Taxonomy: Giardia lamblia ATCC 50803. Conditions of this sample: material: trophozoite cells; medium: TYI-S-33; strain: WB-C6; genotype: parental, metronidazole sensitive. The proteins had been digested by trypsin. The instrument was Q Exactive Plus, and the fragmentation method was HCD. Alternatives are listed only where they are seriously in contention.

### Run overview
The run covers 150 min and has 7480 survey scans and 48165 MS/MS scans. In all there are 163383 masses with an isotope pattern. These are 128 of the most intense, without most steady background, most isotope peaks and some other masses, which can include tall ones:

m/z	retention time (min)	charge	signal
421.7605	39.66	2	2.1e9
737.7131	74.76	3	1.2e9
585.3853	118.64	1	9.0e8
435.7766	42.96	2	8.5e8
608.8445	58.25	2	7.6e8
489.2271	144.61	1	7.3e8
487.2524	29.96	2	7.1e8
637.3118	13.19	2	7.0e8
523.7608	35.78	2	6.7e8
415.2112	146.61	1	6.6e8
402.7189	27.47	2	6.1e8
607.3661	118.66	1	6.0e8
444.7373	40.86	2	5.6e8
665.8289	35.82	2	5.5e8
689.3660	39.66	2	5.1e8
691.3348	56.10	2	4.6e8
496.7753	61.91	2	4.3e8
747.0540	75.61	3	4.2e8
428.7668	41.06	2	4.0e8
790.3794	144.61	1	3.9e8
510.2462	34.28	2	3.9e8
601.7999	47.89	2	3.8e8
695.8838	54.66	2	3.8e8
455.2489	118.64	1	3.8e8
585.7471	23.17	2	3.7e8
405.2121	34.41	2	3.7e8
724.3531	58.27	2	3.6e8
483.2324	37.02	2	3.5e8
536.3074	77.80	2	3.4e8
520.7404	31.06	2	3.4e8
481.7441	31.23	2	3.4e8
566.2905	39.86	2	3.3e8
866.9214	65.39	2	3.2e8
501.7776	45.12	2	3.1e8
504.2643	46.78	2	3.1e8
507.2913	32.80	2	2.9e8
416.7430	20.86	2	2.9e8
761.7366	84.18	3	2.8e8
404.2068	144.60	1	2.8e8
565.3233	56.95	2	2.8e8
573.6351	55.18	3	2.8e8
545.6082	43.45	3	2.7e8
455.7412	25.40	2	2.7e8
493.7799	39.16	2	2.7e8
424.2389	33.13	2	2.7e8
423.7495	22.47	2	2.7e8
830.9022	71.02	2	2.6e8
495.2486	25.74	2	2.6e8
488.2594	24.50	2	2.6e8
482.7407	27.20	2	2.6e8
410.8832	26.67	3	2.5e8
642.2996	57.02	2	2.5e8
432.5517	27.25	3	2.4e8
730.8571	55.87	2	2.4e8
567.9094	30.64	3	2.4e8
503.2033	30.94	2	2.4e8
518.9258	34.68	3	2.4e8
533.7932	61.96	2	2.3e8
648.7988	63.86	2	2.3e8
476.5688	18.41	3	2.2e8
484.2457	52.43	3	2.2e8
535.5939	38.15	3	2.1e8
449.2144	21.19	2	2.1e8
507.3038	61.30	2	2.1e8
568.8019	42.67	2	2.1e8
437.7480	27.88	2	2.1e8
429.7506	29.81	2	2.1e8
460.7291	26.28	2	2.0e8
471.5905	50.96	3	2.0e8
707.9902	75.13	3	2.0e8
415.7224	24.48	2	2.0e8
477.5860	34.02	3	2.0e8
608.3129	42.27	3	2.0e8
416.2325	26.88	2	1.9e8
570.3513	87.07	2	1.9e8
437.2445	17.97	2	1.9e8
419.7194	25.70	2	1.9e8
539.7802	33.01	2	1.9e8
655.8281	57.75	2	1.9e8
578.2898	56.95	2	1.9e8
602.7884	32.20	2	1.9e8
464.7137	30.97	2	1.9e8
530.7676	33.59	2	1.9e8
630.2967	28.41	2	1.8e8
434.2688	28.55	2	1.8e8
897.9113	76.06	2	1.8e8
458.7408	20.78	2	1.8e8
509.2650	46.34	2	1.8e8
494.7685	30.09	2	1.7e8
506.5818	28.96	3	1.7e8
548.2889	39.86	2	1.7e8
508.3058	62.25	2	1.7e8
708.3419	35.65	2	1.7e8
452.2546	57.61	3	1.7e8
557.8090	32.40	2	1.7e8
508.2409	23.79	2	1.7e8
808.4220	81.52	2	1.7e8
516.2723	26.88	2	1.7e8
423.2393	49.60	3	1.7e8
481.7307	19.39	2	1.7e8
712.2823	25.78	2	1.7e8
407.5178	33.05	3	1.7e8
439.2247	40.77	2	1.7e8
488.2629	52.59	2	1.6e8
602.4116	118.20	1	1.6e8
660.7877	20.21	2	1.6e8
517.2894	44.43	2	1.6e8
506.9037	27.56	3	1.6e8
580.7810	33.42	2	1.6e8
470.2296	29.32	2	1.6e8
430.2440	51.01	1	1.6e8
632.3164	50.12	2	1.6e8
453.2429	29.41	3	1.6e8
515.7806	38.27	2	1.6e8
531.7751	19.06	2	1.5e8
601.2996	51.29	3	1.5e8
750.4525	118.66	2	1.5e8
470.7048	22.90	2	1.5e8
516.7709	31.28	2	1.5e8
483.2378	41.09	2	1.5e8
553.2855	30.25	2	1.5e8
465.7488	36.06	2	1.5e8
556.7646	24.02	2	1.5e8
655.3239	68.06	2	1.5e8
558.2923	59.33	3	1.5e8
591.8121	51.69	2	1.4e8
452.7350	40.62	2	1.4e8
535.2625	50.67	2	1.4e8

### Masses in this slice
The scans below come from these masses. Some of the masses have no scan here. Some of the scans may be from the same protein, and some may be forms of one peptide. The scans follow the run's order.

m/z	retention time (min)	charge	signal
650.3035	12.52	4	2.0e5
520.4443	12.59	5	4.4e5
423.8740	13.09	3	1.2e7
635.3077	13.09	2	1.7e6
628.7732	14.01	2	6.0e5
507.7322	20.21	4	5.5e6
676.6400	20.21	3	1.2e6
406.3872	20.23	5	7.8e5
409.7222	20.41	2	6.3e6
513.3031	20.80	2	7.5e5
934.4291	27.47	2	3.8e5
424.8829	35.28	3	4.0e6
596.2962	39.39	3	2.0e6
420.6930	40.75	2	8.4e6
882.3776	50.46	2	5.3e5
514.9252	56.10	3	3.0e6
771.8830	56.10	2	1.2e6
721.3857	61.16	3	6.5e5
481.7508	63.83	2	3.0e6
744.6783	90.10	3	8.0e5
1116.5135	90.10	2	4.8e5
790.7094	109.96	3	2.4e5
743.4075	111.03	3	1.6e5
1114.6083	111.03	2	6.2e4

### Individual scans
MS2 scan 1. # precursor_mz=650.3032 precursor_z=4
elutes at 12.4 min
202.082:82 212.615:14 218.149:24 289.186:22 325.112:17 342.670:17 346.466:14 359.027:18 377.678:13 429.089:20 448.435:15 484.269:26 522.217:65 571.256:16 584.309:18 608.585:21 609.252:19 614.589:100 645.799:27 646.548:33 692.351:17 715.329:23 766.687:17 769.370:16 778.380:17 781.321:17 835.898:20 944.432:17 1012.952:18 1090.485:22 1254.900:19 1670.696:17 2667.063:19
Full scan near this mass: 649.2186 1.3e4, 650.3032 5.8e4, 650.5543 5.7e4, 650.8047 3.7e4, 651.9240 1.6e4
Sequence: SNVHHHSEDATTDEAHKDNAIAAK
Chance of being right: 90%
Peak annotations: 202.082 (b2), 218.149 (y2), 289.186 (y3), 484.269 (y9^2), 522.217 (b9^2), 584.309 (y11^2), 645.799 (parent-H2O^4), 692.351 (y13^2), 766.687 (y21^3), 778.380 (y15^2), 835.898 (y16^2)

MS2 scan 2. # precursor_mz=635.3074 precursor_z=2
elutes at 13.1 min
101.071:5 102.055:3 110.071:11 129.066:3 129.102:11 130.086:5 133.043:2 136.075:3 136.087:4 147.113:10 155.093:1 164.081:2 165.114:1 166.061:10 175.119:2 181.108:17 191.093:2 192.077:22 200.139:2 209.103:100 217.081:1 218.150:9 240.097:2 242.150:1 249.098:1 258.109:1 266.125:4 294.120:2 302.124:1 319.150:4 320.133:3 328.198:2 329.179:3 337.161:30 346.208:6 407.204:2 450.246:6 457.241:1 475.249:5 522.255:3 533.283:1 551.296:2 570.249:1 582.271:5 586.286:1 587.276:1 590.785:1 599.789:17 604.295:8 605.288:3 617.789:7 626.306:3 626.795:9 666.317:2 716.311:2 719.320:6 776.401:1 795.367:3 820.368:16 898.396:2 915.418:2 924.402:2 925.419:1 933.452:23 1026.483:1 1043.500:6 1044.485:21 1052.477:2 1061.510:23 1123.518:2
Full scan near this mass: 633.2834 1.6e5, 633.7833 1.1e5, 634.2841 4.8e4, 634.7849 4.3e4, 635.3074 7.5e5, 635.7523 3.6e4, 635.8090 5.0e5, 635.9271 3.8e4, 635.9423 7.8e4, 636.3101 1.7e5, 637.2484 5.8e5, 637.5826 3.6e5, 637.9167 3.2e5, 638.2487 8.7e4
Sequence: AHQLTDEEQAK
Chance of being right: 99%
Peak annotations: 101.071 (imm Q), 102.055 (imm E), 110.071 (imm H), 129.102 (y1-H2O), 130.086 (y1-NH3), 147.113 (y1), 181.108 (a2), 191.093 (b2-H2O), 200.139 (y2-H2O), 209.103 (b2), 217.081 (TD internal), 218.150 (y2), 240.097 (EQ-H2O internal), 242.150 (QL internal), 258.109 (EQ internal), 266.125 (HQ internal), 319.150 (b3-H2O), 320.133 (b3-NH3), 328.198 (y3-H2O), 329.179 (y3-NH3), 337.161 (b3), 346.208 (y3), 450.246 (b4), 457.241 (y4-H2O), 475.249 (y4), 522.255 (y9-H2O^2), 533.283 (b5-H2O), 551.296 (b5), 586.286 (y5-H2O), 590.785 (y10-H2O^2), 599.789 (y10^2), 604.295 (y5), 626.306 (parent-H2O^2), 626.795 (parent-NH3^2), 666.317 (b6), 719.320 (y6), 795.367 (b7), 820.368 (y7), 924.402 (b8), 933.452 (y8), 1043.500 (y9-H2O), 1044.485 (y9-NH3), 1061.510 (y9)

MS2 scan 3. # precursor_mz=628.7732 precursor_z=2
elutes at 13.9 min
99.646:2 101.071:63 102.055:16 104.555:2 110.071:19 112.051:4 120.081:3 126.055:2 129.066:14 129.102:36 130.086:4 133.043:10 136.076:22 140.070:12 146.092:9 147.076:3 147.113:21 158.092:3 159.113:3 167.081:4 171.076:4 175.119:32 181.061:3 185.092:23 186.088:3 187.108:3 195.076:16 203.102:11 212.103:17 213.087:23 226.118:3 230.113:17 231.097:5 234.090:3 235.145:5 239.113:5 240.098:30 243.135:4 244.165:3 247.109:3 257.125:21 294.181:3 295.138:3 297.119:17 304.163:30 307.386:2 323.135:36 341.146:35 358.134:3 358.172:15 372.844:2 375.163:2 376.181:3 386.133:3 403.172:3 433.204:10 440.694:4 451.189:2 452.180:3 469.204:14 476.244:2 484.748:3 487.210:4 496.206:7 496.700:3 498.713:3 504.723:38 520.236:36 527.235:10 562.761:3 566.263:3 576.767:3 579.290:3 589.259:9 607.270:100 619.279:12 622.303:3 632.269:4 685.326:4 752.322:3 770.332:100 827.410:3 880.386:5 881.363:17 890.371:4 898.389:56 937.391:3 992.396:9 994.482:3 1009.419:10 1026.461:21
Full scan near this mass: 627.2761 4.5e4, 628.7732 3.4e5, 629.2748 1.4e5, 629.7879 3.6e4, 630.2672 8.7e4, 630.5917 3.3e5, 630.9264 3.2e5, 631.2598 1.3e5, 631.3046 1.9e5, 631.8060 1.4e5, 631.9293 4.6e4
Sequence: ETQQYSSEER
Chance of being right: 99%
Peak annotations: 101.071 (imm Q), 102.055 (a1), 136.076 (imm Y), 158.092 (y1-NH3), 175.119 (y1), 203.102 (a2), 212.103 (TQ-H2O internal), 213.087 (b2-H2O), 230.113 (TQ internal), 231.097 (b2), 257.125 (QQ internal), 304.163 (y2), 341.146 (b3-H2O), 358.172 (TQQ internal), 433.204 (y3), 440.694 (y7-H2O^2), 469.204 (b4-H2O), 487.210 (b4), 504.723 (y8-H2O^2), 520.236 (y4), 589.259 (y5-H2O), 607.270 (y5), 632.269 (b5-H2O), 752.322 (y6-H2O), 770.332 (y6), 880.386 (y7-H2O), 881.363 (y7-NH3), 898.389 (y7), 1009.419 (y8-NH3), 1026.461 (y8)

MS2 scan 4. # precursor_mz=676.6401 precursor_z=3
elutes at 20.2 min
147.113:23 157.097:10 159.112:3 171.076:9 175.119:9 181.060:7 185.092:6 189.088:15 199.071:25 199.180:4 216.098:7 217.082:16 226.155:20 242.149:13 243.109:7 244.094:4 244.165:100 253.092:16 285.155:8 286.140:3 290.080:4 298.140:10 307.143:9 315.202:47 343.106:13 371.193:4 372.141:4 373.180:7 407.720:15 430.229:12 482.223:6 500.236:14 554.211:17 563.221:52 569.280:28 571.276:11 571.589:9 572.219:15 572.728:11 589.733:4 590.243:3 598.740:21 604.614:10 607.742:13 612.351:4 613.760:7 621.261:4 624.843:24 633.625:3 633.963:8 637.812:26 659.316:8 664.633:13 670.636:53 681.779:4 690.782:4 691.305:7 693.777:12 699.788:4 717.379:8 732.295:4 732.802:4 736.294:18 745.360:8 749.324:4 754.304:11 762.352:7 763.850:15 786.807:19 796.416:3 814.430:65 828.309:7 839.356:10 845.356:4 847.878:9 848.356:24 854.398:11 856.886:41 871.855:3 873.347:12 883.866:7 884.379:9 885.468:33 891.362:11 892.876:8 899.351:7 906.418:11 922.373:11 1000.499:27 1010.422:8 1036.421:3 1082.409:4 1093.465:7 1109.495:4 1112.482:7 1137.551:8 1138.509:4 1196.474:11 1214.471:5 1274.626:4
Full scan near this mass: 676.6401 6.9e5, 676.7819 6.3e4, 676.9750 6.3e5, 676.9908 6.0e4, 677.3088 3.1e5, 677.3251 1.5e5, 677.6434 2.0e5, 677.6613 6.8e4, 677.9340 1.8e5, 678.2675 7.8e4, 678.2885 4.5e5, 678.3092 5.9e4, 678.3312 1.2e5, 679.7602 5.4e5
Sequence: ESVGEHDHHDAPSTVDAPK
Chance of being right: 99%
Peak annotations: 147.113 (y1), 157.097 (VG internal), 185.092 (PS internal), 189.088 (a2), 199.071 (b2-H2O), 217.082 (b2), 226.155 (y2-H2O), 244.165 (y2), 253.092 (HD internal), 286.140 (VGE internal), 298.140 (b3-H2O), 315.202 (y3), 407.720 (y8^2), 430.229 (y4), 500.236 (PSTVD internal), 563.221 (b10-H2O^2), 569.280 (y11^2), 571.276 (PSTVDA internal), 571.589 (y16^3), 572.219 (b10^2), 598.740 (b11-H2O^2), 604.614 (y17^3), 607.742 (b11^2), 621.261 (b6-H2O), 633.625 (y18^3), 637.812 (y12^2), 670.636 (parent-H2O^3), 690.782 (b13-H2O^2), 699.788 (b13^2), 717.379 (y7), 736.294 (b7-H2O), 754.304 (b7), 763.850 (y14^2), 796.416 (y8-H2O), 814.430 (y8), 847.878 (y16-H2O^2), 848.356 (b16-H2O^2), 856.886 (y16^2), 873.347 (b8-H2O), 883.866 (b17-H2O^2), 885.468 (y9), 891.362 (b8), 892.876 (b17^2), 906.418 (y17^2), 1000.499 (y10), 1137.551 (y11), 1196.474 (b11-H2O), 1214.471 (b11), 1274.626 (y12)

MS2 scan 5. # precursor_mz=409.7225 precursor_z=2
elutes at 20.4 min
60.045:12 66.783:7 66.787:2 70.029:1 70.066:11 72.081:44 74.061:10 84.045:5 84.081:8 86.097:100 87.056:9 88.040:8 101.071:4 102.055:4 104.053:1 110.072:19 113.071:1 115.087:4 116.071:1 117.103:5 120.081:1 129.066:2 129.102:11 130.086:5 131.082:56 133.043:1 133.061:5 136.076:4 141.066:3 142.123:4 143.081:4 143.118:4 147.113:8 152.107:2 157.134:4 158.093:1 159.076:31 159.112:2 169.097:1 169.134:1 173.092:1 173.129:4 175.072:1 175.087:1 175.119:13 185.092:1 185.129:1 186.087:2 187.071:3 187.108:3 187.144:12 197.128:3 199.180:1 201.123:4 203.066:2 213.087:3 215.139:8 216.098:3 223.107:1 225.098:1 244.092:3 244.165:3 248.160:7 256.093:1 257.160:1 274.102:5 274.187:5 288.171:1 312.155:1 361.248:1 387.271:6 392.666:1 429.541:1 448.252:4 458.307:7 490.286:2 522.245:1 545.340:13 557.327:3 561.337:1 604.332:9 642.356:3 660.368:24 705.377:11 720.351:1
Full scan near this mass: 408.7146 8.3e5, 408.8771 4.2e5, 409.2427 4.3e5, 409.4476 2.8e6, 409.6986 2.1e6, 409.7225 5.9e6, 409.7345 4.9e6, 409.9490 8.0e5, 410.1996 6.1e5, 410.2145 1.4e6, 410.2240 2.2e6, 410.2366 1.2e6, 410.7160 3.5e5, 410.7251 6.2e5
Sequence: SADSALVR
Chance of being right: 99%
Peak annotations: 60.045 (a1), 72.081 (imm V), 86.097 (imm L/I), 88.040 (imm D), 131.082 (a2), 141.066 (b2-H2O), 157.134 (AL-CO internal), 158.093 (y1-NH3), 159.076 (b2), 175.072 (DS-CO internal), 175.119 (y1), 185.129 (AL internal), 187.071 (AD internal), 203.066 (DS internal), 256.093 (b3-H2O), 257.160 (y2-NH3), 274.102 (b3), 274.187 (y2), 387.271 (y3), 458.307 (y4), 545.340 (y5), 642.356 (y6-H2O), 660.368 (y6)

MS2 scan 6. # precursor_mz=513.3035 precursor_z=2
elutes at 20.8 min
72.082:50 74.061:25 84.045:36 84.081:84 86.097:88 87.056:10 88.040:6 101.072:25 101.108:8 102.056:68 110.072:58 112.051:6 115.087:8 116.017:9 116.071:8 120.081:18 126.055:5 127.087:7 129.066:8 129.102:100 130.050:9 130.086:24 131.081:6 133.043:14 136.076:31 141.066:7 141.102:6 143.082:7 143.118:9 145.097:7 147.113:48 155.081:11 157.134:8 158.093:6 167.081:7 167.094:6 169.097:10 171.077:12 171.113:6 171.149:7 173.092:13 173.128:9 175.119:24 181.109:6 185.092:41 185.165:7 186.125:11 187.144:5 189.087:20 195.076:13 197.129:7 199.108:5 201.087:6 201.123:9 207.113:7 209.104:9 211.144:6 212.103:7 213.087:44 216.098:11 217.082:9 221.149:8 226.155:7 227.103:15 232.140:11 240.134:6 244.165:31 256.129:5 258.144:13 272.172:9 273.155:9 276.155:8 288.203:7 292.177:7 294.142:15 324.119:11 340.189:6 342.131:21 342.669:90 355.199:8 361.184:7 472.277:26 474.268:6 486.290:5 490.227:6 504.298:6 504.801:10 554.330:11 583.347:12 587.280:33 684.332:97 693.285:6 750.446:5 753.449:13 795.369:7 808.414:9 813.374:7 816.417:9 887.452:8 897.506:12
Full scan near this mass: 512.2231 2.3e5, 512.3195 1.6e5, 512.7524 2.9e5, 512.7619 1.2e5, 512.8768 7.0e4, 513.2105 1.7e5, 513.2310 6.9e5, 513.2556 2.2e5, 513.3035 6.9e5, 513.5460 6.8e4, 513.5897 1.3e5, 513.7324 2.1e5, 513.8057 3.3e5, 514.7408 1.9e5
Sequence: KGSPALPVEK
Chance of being right: 99%
Peak annotations: 72.082 (imm V), 84.045 (imm E-H2O), 84.081 (imm K-NH3), 86.097 (imm L/I), 101.108 (a1), 102.056 (imm E), 129.102 (y1-H2O), 130.086 (y1-NH3), 147.113 (y1), 169.097 (b2-NH3), 186.125 (b2), 256.129 (b3-NH3), 258.144 (y2-H2O), 273.155 (b3), 276.155 (y2), 472.277 (y4), 504.298 (parent-H2O^2), 554.330 (b6), 750.446 (b8), 753.449 (y7), 897.506 (y9)

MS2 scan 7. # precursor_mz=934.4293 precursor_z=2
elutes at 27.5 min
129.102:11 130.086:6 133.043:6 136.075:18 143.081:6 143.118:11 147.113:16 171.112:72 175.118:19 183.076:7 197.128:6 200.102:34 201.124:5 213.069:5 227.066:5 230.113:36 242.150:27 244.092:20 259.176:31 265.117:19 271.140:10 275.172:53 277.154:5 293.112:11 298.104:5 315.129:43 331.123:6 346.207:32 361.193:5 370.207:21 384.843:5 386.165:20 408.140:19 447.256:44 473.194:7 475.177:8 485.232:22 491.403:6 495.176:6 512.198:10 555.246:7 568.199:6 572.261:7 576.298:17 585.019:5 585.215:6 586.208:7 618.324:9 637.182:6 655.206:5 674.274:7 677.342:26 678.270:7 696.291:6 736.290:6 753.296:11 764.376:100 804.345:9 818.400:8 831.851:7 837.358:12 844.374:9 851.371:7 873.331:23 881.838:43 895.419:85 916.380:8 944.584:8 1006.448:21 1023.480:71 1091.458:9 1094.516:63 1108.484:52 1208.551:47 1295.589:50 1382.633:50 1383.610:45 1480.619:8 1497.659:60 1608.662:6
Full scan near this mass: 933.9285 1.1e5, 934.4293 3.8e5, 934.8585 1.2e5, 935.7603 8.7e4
Sequence: VAAQDSSNAQMSTETAGAK picked at isotope +1
Chance of being right: 99%
Peak annotations: 129.102 (y1-H2O), 130.086 (y1-NH3), 143.081 (AA internal), 143.118 (a2), 147.113 (y1), 171.112 (b2), 200.102 (AQ internal), 201.124 (y2-NH3), 230.113 (TAG internal), 242.150 (b3), 244.092 (QD internal), 271.140 (AAQ internal), 275.172 (y3), 315.129 (AQD internal), 331.123 (QDS internal), 346.207 (y4), 370.207 (b4), 386.165 (AAQD internal), 447.256 (y5), 485.232 (b5), 555.246 (b6-NH3), 572.261 (b6), 576.298 (y6), 677.342 (y7), 764.376 (y8), 804.345 (y16-H2O^2), 844.374 (b9), 895.419 (y9), 1006.448 (y10-NH3), 1023.480 (y10), 1094.516 (y11), 1208.551 (y12), 1295.589 (y13), 1382.633 (y14), 1480.619 (y15-NH3), 1497.659 (y15), 1608.662 (y16-NH3)

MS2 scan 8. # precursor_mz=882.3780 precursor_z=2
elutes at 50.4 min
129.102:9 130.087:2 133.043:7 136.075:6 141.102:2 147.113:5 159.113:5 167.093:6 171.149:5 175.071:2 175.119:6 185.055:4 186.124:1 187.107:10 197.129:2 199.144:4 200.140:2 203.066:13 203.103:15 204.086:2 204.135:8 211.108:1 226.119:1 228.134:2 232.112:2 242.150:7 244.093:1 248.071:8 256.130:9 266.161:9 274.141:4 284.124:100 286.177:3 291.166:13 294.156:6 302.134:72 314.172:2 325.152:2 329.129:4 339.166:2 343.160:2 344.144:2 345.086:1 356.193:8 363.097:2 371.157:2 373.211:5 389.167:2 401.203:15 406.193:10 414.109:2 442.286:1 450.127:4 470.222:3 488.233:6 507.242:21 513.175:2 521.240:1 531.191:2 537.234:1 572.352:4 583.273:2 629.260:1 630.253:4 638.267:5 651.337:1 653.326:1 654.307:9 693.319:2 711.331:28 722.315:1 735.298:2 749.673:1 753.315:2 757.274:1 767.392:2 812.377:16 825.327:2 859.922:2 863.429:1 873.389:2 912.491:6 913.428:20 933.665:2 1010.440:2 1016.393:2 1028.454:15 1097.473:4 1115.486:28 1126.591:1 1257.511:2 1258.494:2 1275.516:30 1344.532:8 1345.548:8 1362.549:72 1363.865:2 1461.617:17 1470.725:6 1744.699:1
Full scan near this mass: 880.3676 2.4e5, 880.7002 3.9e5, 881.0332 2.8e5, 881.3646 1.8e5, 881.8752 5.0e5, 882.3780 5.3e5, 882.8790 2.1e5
Sequence: DSVVSC(cam)SDTTGFTDSGK picked at isotope +1
Chance of being right: 99%
Peak annotations: 129.102 (y1-H2O), 130.087 (y1-NH3), 133.043 (imm C(cam)), 147.113 (y1), 171.149 (VV-CO internal), 175.071 (a2), 185.055 (b2-H2O), 186.124 (y2-H2O), 187.107 (y2-NH3), 199.144 (VV internal), 203.066 (b2), 203.103 (TT internal), 204.135 (y2), 248.071 (SC(cam) internal), 274.141 (a3), 284.124 (b3-H2O), 286.177 (SVV internal), 291.166 (y3), 302.134 (b3), 345.086 (C(cam)SD-H2O internal), 363.097 (C(cam)SD internal), 373.211 (a4), 389.167 (y4-NH3), 401.203 (b4), 406.193 (y4), 450.127 (SC(cam)SD internal), 470.222 (b5-H2O), 488.233 (b5), 507.242 (y5), 629.260 (y12-H2O^2), 630.253 (b6-H2O), 638.267 (y12^2), 654.307 (y6), 693.319 (y7-H2O), 711.331 (y7), 735.298 (b7), 812.377 (y8), 913.428 (y9), 1010.440 (y10-H2O), 1028.454 (y10), 1097.473 (y11-H2O), 1115.486 (y11), 1257.511 (y12-H2O), 1258.494 (y12-NH3), 1275.516 (y12), 1344.532 (y13-H2O), 1362.549 (y13), 1461.617 (y14)

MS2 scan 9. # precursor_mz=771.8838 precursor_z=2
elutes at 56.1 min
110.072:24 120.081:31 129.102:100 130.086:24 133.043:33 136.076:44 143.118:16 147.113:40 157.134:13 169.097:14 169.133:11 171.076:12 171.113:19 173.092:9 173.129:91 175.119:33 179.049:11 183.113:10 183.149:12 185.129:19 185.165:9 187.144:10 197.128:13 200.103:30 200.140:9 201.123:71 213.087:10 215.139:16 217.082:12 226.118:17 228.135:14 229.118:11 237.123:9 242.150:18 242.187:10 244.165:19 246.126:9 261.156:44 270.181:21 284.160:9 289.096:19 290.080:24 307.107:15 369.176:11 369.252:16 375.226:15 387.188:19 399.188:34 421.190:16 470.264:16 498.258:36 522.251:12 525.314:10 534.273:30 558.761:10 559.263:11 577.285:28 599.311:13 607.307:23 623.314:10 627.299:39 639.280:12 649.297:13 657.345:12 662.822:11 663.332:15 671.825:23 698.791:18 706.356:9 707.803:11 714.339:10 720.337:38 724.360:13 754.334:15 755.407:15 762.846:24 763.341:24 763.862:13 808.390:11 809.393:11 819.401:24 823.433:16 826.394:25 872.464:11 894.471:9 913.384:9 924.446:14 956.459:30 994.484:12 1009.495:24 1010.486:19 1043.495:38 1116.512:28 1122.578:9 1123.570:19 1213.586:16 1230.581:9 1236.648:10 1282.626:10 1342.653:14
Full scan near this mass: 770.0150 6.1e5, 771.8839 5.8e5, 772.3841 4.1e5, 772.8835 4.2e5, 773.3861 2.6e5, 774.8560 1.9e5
Sequence: SIEGLSHVADLC(cam)NK
Chance of being right: 99%
Peak annotations: 110.072 (imm H), 129.102 (y1-H2O), 130.086 (y1-NH3), 133.043 (imm C(cam)), 147.113 (y1), 173.129 (a2), 183.113 (b2-H2O), 201.123 (b2), 261.156 (y2), 369.176 (b4-H2O), 387.188 (b4), 421.190 (y3), 522.251 (y9^2), 534.273 (y4), 607.307 (y11^2), 649.297 (y5), 662.822 (y12-H2O^2), 671.825 (y12^2), 706.356 (b7-H2O), 720.337 (y6), 724.360 (b7), 819.401 (y7), 823.433 (b8), 894.471 (b9), 956.459 (y8), 1009.495 (b10), 1043.495 (y9), 1122.578 (b11), 1213.586 (y11), 1282.626 (b12), 1342.653 (y12)

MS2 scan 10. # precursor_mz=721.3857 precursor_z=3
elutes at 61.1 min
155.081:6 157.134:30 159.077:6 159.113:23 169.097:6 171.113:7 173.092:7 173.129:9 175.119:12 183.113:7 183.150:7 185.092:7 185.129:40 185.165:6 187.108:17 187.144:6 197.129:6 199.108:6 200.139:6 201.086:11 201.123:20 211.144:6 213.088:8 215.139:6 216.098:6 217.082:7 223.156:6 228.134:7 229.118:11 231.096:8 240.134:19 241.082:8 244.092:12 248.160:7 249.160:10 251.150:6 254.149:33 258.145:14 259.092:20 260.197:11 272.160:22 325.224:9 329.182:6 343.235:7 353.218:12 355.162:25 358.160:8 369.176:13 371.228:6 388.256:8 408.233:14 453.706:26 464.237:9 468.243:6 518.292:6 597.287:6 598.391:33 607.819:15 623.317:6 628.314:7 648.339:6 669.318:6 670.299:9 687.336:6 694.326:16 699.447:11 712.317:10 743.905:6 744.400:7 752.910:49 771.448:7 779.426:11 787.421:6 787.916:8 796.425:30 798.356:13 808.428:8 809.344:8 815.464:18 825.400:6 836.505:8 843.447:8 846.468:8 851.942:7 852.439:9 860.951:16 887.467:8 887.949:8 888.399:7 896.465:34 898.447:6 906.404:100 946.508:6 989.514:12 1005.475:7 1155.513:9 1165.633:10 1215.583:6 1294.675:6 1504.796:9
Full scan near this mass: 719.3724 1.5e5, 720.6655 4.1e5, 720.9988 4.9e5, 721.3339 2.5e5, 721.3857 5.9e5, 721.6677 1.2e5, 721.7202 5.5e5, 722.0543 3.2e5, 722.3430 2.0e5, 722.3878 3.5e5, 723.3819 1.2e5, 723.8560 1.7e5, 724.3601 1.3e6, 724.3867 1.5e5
Sequence: LASVAESPLESNQHTPIQIK
Chance of being right: 99%
Peak annotations: 157.134 (a2), 185.129 (b2), 240.134 (ASV-H2O internal), 254.149 (b3-H2O), 258.145 (ASV internal), 260.197 (y2), 272.160 (b3), 329.182 (ASVA internal), 343.235 (a4), 353.218 (b4-H2O), 371.228 (b4), 388.256 (y3), 598.391 (y5), 669.318 (PLESNQ internal), 699.447 (y6), 743.905 (y13-H2O^2), 744.400 (y13-NH3^2), 752.910 (y13^2), 787.421 (y14-H2O^2), 787.916 (y14-NH3^2), 796.425 (y14^2), 836.505 (y7), 851.942 (y15-H2O^2), 852.439 (y15-NH3^2), 860.951 (y15^2), 887.467 (y16-H2O^2), 887.949 (b17^2), 896.465 (y16^2), 989.514 (y18^2), 1165.633 (y10), 1294.675 (y11)

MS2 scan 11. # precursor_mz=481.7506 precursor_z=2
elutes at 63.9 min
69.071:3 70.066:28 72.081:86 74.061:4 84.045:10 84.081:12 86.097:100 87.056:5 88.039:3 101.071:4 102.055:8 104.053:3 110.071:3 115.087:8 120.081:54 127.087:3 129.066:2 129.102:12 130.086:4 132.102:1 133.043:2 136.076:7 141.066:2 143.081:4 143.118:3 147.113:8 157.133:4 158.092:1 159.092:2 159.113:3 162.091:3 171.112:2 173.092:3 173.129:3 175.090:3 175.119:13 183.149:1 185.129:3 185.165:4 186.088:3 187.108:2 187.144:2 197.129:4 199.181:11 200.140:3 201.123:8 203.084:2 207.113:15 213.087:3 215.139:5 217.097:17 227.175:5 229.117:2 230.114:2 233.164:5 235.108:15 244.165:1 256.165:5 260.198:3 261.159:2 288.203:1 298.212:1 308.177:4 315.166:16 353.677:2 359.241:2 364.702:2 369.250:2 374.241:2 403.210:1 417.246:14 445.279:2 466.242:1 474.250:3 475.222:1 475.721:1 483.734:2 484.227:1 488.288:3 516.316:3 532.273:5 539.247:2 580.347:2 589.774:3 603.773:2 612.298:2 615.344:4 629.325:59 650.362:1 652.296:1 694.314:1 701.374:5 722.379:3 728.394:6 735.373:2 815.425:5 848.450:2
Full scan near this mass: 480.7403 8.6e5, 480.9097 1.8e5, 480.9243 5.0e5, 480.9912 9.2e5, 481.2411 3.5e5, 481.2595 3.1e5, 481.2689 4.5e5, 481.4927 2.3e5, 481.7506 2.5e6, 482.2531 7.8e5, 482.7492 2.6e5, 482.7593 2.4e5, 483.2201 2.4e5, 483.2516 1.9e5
Sequence: FSVPDLER
Chance of being right: 99%
Peak annotations: 70.066 (imm P), 72.081 (imm V), 84.045 (imm E-H2O), 86.097 (imm L/I), 88.039 (imm D), 102.055 (imm E), 120.081 (imm F), 158.092 (y1-NH3), 159.113 (SV-CO internal), 175.119 (y1), 187.108 (SV internal), 197.129 (VP internal), 201.123 (DL-CO internal), 207.113 (a2), 213.087 (PD internal), 217.097 (b2-H2O), 229.117 (DL internal), 235.108 (b2), 315.166 (y5^2), 364.702 (y6^2), 417.246 (y3), 532.273 (y4), 612.298 (y5-NH3), 629.325 (y5), 728.394 (y6), 815.425 (y7)

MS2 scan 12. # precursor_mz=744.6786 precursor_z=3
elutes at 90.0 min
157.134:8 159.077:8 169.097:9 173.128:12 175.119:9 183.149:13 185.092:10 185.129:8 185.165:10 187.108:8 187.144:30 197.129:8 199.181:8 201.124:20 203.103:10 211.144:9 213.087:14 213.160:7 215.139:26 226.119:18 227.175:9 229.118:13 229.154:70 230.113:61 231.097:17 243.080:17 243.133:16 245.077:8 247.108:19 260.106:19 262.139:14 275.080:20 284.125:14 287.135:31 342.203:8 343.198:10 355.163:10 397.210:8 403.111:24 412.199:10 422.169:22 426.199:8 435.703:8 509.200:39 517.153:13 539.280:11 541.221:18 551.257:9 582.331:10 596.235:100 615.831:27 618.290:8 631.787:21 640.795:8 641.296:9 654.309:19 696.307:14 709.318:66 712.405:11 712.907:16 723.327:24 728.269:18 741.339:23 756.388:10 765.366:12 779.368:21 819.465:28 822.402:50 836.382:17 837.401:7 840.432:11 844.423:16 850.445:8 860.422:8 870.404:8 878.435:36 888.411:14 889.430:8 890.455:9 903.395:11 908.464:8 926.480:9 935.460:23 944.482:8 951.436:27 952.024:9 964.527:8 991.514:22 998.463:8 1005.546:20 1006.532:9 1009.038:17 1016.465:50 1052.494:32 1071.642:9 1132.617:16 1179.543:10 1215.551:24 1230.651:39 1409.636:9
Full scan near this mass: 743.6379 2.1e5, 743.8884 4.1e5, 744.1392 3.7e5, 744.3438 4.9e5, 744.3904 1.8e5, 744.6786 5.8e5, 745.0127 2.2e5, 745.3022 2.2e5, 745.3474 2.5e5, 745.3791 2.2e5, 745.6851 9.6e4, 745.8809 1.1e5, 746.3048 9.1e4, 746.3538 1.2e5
Sequence: LPADAADSFQYTELLSSC(cam)DK picked at isotope +1
Chance of being right: 99%
Peak annotations: 183.149 (a2), 211.144 (b2), 262.139 (y2), 284.125 (PAD internal), 355.163 (y6^2), 397.210 (b4), 422.169 (y3), 426.199 (PADAA internal), 509.200 (y4), 539.280 (b6), 541.221 (PADAAD internal), 596.235 (y5), 654.309 (b7), 709.318 (y6), 723.327 (b8-H2O), 741.339 (b8), 822.402 (y7), 870.404 (b9-H2O), 888.411 (b9), 951.436 (y8), 998.463 (b10-H2O), 1016.465 (b10), 1052.494 (y9), 1179.543 (b11), 1215.551 (y10), 1409.636 (b13)

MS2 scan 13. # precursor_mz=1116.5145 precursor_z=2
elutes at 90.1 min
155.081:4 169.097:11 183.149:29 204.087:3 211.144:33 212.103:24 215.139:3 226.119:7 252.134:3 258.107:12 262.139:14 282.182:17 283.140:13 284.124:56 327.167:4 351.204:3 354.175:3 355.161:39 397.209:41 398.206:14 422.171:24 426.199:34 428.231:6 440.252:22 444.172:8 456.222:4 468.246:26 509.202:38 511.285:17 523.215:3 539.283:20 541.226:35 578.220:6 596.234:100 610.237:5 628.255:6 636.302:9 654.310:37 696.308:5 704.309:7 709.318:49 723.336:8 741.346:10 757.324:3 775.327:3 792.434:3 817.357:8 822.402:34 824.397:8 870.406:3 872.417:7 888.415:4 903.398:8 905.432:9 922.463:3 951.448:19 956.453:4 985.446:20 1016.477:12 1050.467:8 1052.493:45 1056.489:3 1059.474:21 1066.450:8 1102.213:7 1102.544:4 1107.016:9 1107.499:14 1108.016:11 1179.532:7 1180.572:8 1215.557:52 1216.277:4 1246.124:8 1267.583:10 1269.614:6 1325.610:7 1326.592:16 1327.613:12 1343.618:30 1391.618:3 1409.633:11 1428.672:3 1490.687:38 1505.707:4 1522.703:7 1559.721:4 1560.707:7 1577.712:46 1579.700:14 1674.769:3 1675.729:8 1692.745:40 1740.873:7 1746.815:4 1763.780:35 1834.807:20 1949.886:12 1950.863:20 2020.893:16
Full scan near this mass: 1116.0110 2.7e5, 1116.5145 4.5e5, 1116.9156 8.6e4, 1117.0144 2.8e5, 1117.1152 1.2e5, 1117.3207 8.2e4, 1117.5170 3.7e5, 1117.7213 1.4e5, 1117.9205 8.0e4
Sequence: LPADAADSFQYTELLSSC(cam)DK picked at isotope +1
Chance of being right: 99%
Peak annotations: 169.097 (PA internal), 183.149 (a2), 211.144 (b2), 258.107 (ADA internal), 262.139 (y2), 282.182 (b3), 284.124 (PAD internal), 355.161 (PADA internal), 397.209 (b4), 422.171 (y3), 426.199 (PADAA internal), 440.252 (a5), 468.246 (b5), 509.202 (y4), 511.285 (a6), 539.283 (b6), 541.226 (PADAAD internal), 578.220 (y5-H2O), 596.234 (y5), 636.302 (b7-H2O), 654.310 (b7), 709.318 (y6), 723.336 (b8-H2O), 741.346 (b8), 822.402 (y7), 870.406 (b9-H2O), 888.415 (b9), 951.448 (y8), 1016.477 (b10), 1050.467 (y19-H2O^2), 1052.493 (y9), 1059.474 (y19^2), 1107.016 (parent-H2O^2), 1107.499 (parent-NH3^2), 1179.532 (b11), 1215.557 (y10), 1325.610 (y11-H2O), 1326.592 (y11-NH3), 1343.618 (y11), 1391.618 (b13-H2O), 1409.633 (b13), 1490.687 (y12), 1522.703 (b14), 1559.721 (y13-H2O), 1560.707 (y13-NH3), 1577.712 (y13), 1675.729 (y14-NH3), 1692.745 (y14), 1763.780 (y15), 1834.807 (y16), 2020.893 (y18)

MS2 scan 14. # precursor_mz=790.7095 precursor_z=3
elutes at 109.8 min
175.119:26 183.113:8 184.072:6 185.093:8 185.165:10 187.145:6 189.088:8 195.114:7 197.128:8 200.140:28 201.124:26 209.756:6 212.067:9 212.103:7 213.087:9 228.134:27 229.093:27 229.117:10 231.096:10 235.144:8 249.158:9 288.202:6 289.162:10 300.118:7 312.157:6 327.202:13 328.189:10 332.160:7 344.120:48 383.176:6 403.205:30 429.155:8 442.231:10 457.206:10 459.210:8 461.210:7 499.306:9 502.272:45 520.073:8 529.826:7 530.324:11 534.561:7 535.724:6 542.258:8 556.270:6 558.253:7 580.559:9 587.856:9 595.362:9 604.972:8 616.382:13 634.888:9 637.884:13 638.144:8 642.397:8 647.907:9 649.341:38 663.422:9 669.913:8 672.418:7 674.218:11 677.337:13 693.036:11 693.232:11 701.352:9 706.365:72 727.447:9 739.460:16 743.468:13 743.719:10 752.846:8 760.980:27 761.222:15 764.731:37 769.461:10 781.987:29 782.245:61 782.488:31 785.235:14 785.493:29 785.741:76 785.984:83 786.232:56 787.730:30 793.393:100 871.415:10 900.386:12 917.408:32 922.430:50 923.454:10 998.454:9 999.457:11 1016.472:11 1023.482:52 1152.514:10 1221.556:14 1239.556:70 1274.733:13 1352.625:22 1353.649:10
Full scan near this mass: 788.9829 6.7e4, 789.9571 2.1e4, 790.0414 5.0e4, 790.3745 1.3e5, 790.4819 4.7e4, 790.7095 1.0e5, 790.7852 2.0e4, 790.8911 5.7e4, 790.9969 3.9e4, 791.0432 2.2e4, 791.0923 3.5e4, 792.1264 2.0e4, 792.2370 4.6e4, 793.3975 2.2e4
Sequence: NNDLTMVEVLSETESGFVNNR picked at isotope +2
Chance of being right: 99%
Peak annotations: 175.119 (y1), 212.067 (b2-NH3), 229.093 (b2), 289.162 (y2), 328.189 (VEV internal), 344.120 (b3), 403.205 (y3), 457.206 (b4), 502.272 (y4), 558.253 (b5), 649.341 (y5), 706.365 (y6), 793.393 (y7), 900.386 (b8-NH3), 917.408 (b8), 922.430 (y8), 998.454 (b9-H2O), 999.457 (b9-NH3), 1016.472 (b9), 1023.482 (y9), 1152.514 (y10), 1221.556 (y11-H2O), 1239.556 (y11), 1352.625 (y12)

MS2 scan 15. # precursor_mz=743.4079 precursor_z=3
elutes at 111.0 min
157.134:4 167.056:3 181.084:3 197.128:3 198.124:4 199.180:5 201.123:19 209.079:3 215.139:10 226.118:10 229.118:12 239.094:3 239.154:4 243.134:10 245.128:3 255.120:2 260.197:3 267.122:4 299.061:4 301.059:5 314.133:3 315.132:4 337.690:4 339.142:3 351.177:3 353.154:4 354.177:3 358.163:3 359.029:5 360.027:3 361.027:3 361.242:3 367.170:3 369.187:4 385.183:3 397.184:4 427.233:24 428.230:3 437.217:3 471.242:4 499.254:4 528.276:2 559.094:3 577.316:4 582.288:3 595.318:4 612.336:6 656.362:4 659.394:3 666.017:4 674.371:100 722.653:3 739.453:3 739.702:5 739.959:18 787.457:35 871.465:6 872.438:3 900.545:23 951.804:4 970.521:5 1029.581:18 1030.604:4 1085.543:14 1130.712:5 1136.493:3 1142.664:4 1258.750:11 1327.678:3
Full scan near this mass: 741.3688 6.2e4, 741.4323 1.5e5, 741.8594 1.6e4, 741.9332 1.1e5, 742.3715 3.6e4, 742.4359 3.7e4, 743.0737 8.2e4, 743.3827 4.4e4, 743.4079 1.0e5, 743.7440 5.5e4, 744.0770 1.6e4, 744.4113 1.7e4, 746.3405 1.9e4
Sequence: LAENALTSAVDLELLPSELTK picked at isotope +1
Chance of being right: 98%
Peak annotations: 157.134 (a2), 197.128 (LT-H2O internal), 201.123 (DL-CO internal), 215.139 (LT internal), 229.118 (DL internal), 243.134 (LE internal), 314.133 (PSE internal), 315.132 (AEN internal), 337.690 (y6^2), 358.163 (DLE internal), 361.242 (y3), 471.242 (DLEL internal), 499.254 (b5), 577.316 (y5), 595.318 (b6-NH3), 612.336 (b6), 656.362 (y6-H2O), 674.371 (y6), 787.457 (y7), 871.465 (b9), 900.545 (y8), 970.521 (b10), 1029.581 (y9), 1085.543 (b11), 1142.664 (y10), 1327.678 (b13)

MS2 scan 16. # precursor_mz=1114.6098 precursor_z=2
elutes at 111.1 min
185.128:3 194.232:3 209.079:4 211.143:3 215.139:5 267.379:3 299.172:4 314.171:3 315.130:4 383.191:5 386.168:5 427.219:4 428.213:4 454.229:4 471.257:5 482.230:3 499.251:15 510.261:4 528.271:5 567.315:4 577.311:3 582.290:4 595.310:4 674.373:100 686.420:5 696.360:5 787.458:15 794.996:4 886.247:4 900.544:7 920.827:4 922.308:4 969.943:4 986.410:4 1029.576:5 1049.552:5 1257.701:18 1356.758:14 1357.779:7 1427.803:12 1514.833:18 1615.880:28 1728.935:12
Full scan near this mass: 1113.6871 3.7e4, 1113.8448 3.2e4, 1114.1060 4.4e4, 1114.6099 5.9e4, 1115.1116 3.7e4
Sequence: LAENALTSAVDLELLPSELTK picked at isotope +1
Chance of being right: 99%
Peak annotations: 185.128 (b2), 211.143 (LP internal), 215.139 (LT internal), 299.172 (NAL internal), 314.171 (b3), 315.130 (AEN internal), 386.168 (AENA internal), 427.219 (LPSE internal), 428.213 (b4), 471.257 (a5), 482.230 (b5-NH3), 499.251 (b5), 577.311 (y5), 595.310 (b6-NH3), 674.373 (y6), 696.360 (b7-NH3), 787.458 (y7), 900.544 (y8), 1029.576 (y9), 1257.701 (y11), 1356.758 (y12), 1427.803 (y13), 1514.833 (y14), 1615.880 (y15)

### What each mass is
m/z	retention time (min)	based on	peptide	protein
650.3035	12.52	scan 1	SNVHHHSEDATTDEAHKDNAIAAK	Ankyrin repeat protein 1 (A8B3S9)
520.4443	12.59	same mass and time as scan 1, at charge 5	SNVHHHSEDATTDEAHKDNAIAAK	Ankyrin repeat protein 1 (A8B3S9)
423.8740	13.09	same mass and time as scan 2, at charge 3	AHQLTDEEQAK	Ankyrin repeat protein 1 (A8B3S9)
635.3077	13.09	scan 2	AHQLTDEEQAK	Ankyrin repeat protein 1 (A8B3S9)
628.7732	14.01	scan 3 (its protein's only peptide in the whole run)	ETQQYSSEER	Uncharacterized protein (A8B676) (rests on one peptide)
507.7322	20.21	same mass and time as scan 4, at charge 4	ESVGEHDHHDAPSTVDAPK	Ankyrin repeat protein 1 (A8B3S9)
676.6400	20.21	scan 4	ESVGEHDHHDAPSTVDAPK	Ankyrin repeat protein 1 (A8B3S9)
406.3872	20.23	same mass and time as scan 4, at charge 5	ESVGEHDHHDAPSTVDAPK	Ankyrin repeat protein 1 (A8B3S9)
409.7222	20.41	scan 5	SADSALVR	Ankyrin repeat protein 1 (A8B3S9)
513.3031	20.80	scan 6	KGSPALPVEK	Ankyrin repeat protein 1 (A8B3S9)
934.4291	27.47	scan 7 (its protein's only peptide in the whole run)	VAAQDSSNAQMSTETAGAK picked at isotope +1	Uncharacterized protein (A8B676) (rests on one peptide)
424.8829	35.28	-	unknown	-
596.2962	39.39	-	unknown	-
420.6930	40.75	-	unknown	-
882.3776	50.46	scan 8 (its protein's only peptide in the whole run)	DSVVSC(cam)SDTTGFTDSGK picked at isotope +1	Variant-specific surface protein (V6TM63) (rests on one peptide)
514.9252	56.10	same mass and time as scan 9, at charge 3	SIEGLSHVADLC(cam)NK	Ankyrin repeat protein 1 (A8B3S9)
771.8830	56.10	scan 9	SIEGLSHVADLC(cam)NK	Ankyrin repeat protein 1 (A8B3S9)
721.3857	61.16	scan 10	LASVAESPLESNQHTPIQIK	Ankyrin repeat protein 1 (A8B3S9)
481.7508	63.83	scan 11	FSVPDLER	Ankyrin repeat protein 1 (A8B3S9)
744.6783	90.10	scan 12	LPADAADSFQYTELLSSC(cam)DK picked at isotope +1	Ankyrin repeat protein 1 (A8B3S9)
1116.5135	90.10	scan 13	LPADAADSFQYTELLSSC(cam)DK picked at isotope +1	Ankyrin repeat protein 1 (A8B3S9)
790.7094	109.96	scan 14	NNDLTMVEVLSETESGFVNNR picked at isotope +2	Ankyrin repeat protein 1 (A8B3S9)
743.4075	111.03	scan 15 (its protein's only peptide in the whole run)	LAENALTSAVDLELLPSELTK picked at isotope +1	Uncharacterized protein (A8B676) (rests on one peptide)
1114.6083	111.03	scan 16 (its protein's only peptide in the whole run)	LAENALTSAVDLELLPSELTK picked at isotope +1	Uncharacterized protein (A8B676) (rests on one peptide)

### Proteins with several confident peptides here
- Scans 1, 2, 4, 5, 6, 9, 10, 11, 12, 13 and 14: 10 peptides of Ankyrin repeat protein 1 (GL50803_0095192, A8B3S9). These scans cover residues 44-64, 153-160, 245-254, 543-562, 619-632, 646-653, 721-740, 754-796 and 859-869 of its 1146 residues.
- Scans 3, 7, 15 and 16: 3 peptides of Uncharacterized protein (GL50803_0013323, A8B676). These scans cover residues 267-285, 467-487 and 508-517 of its 839 residues.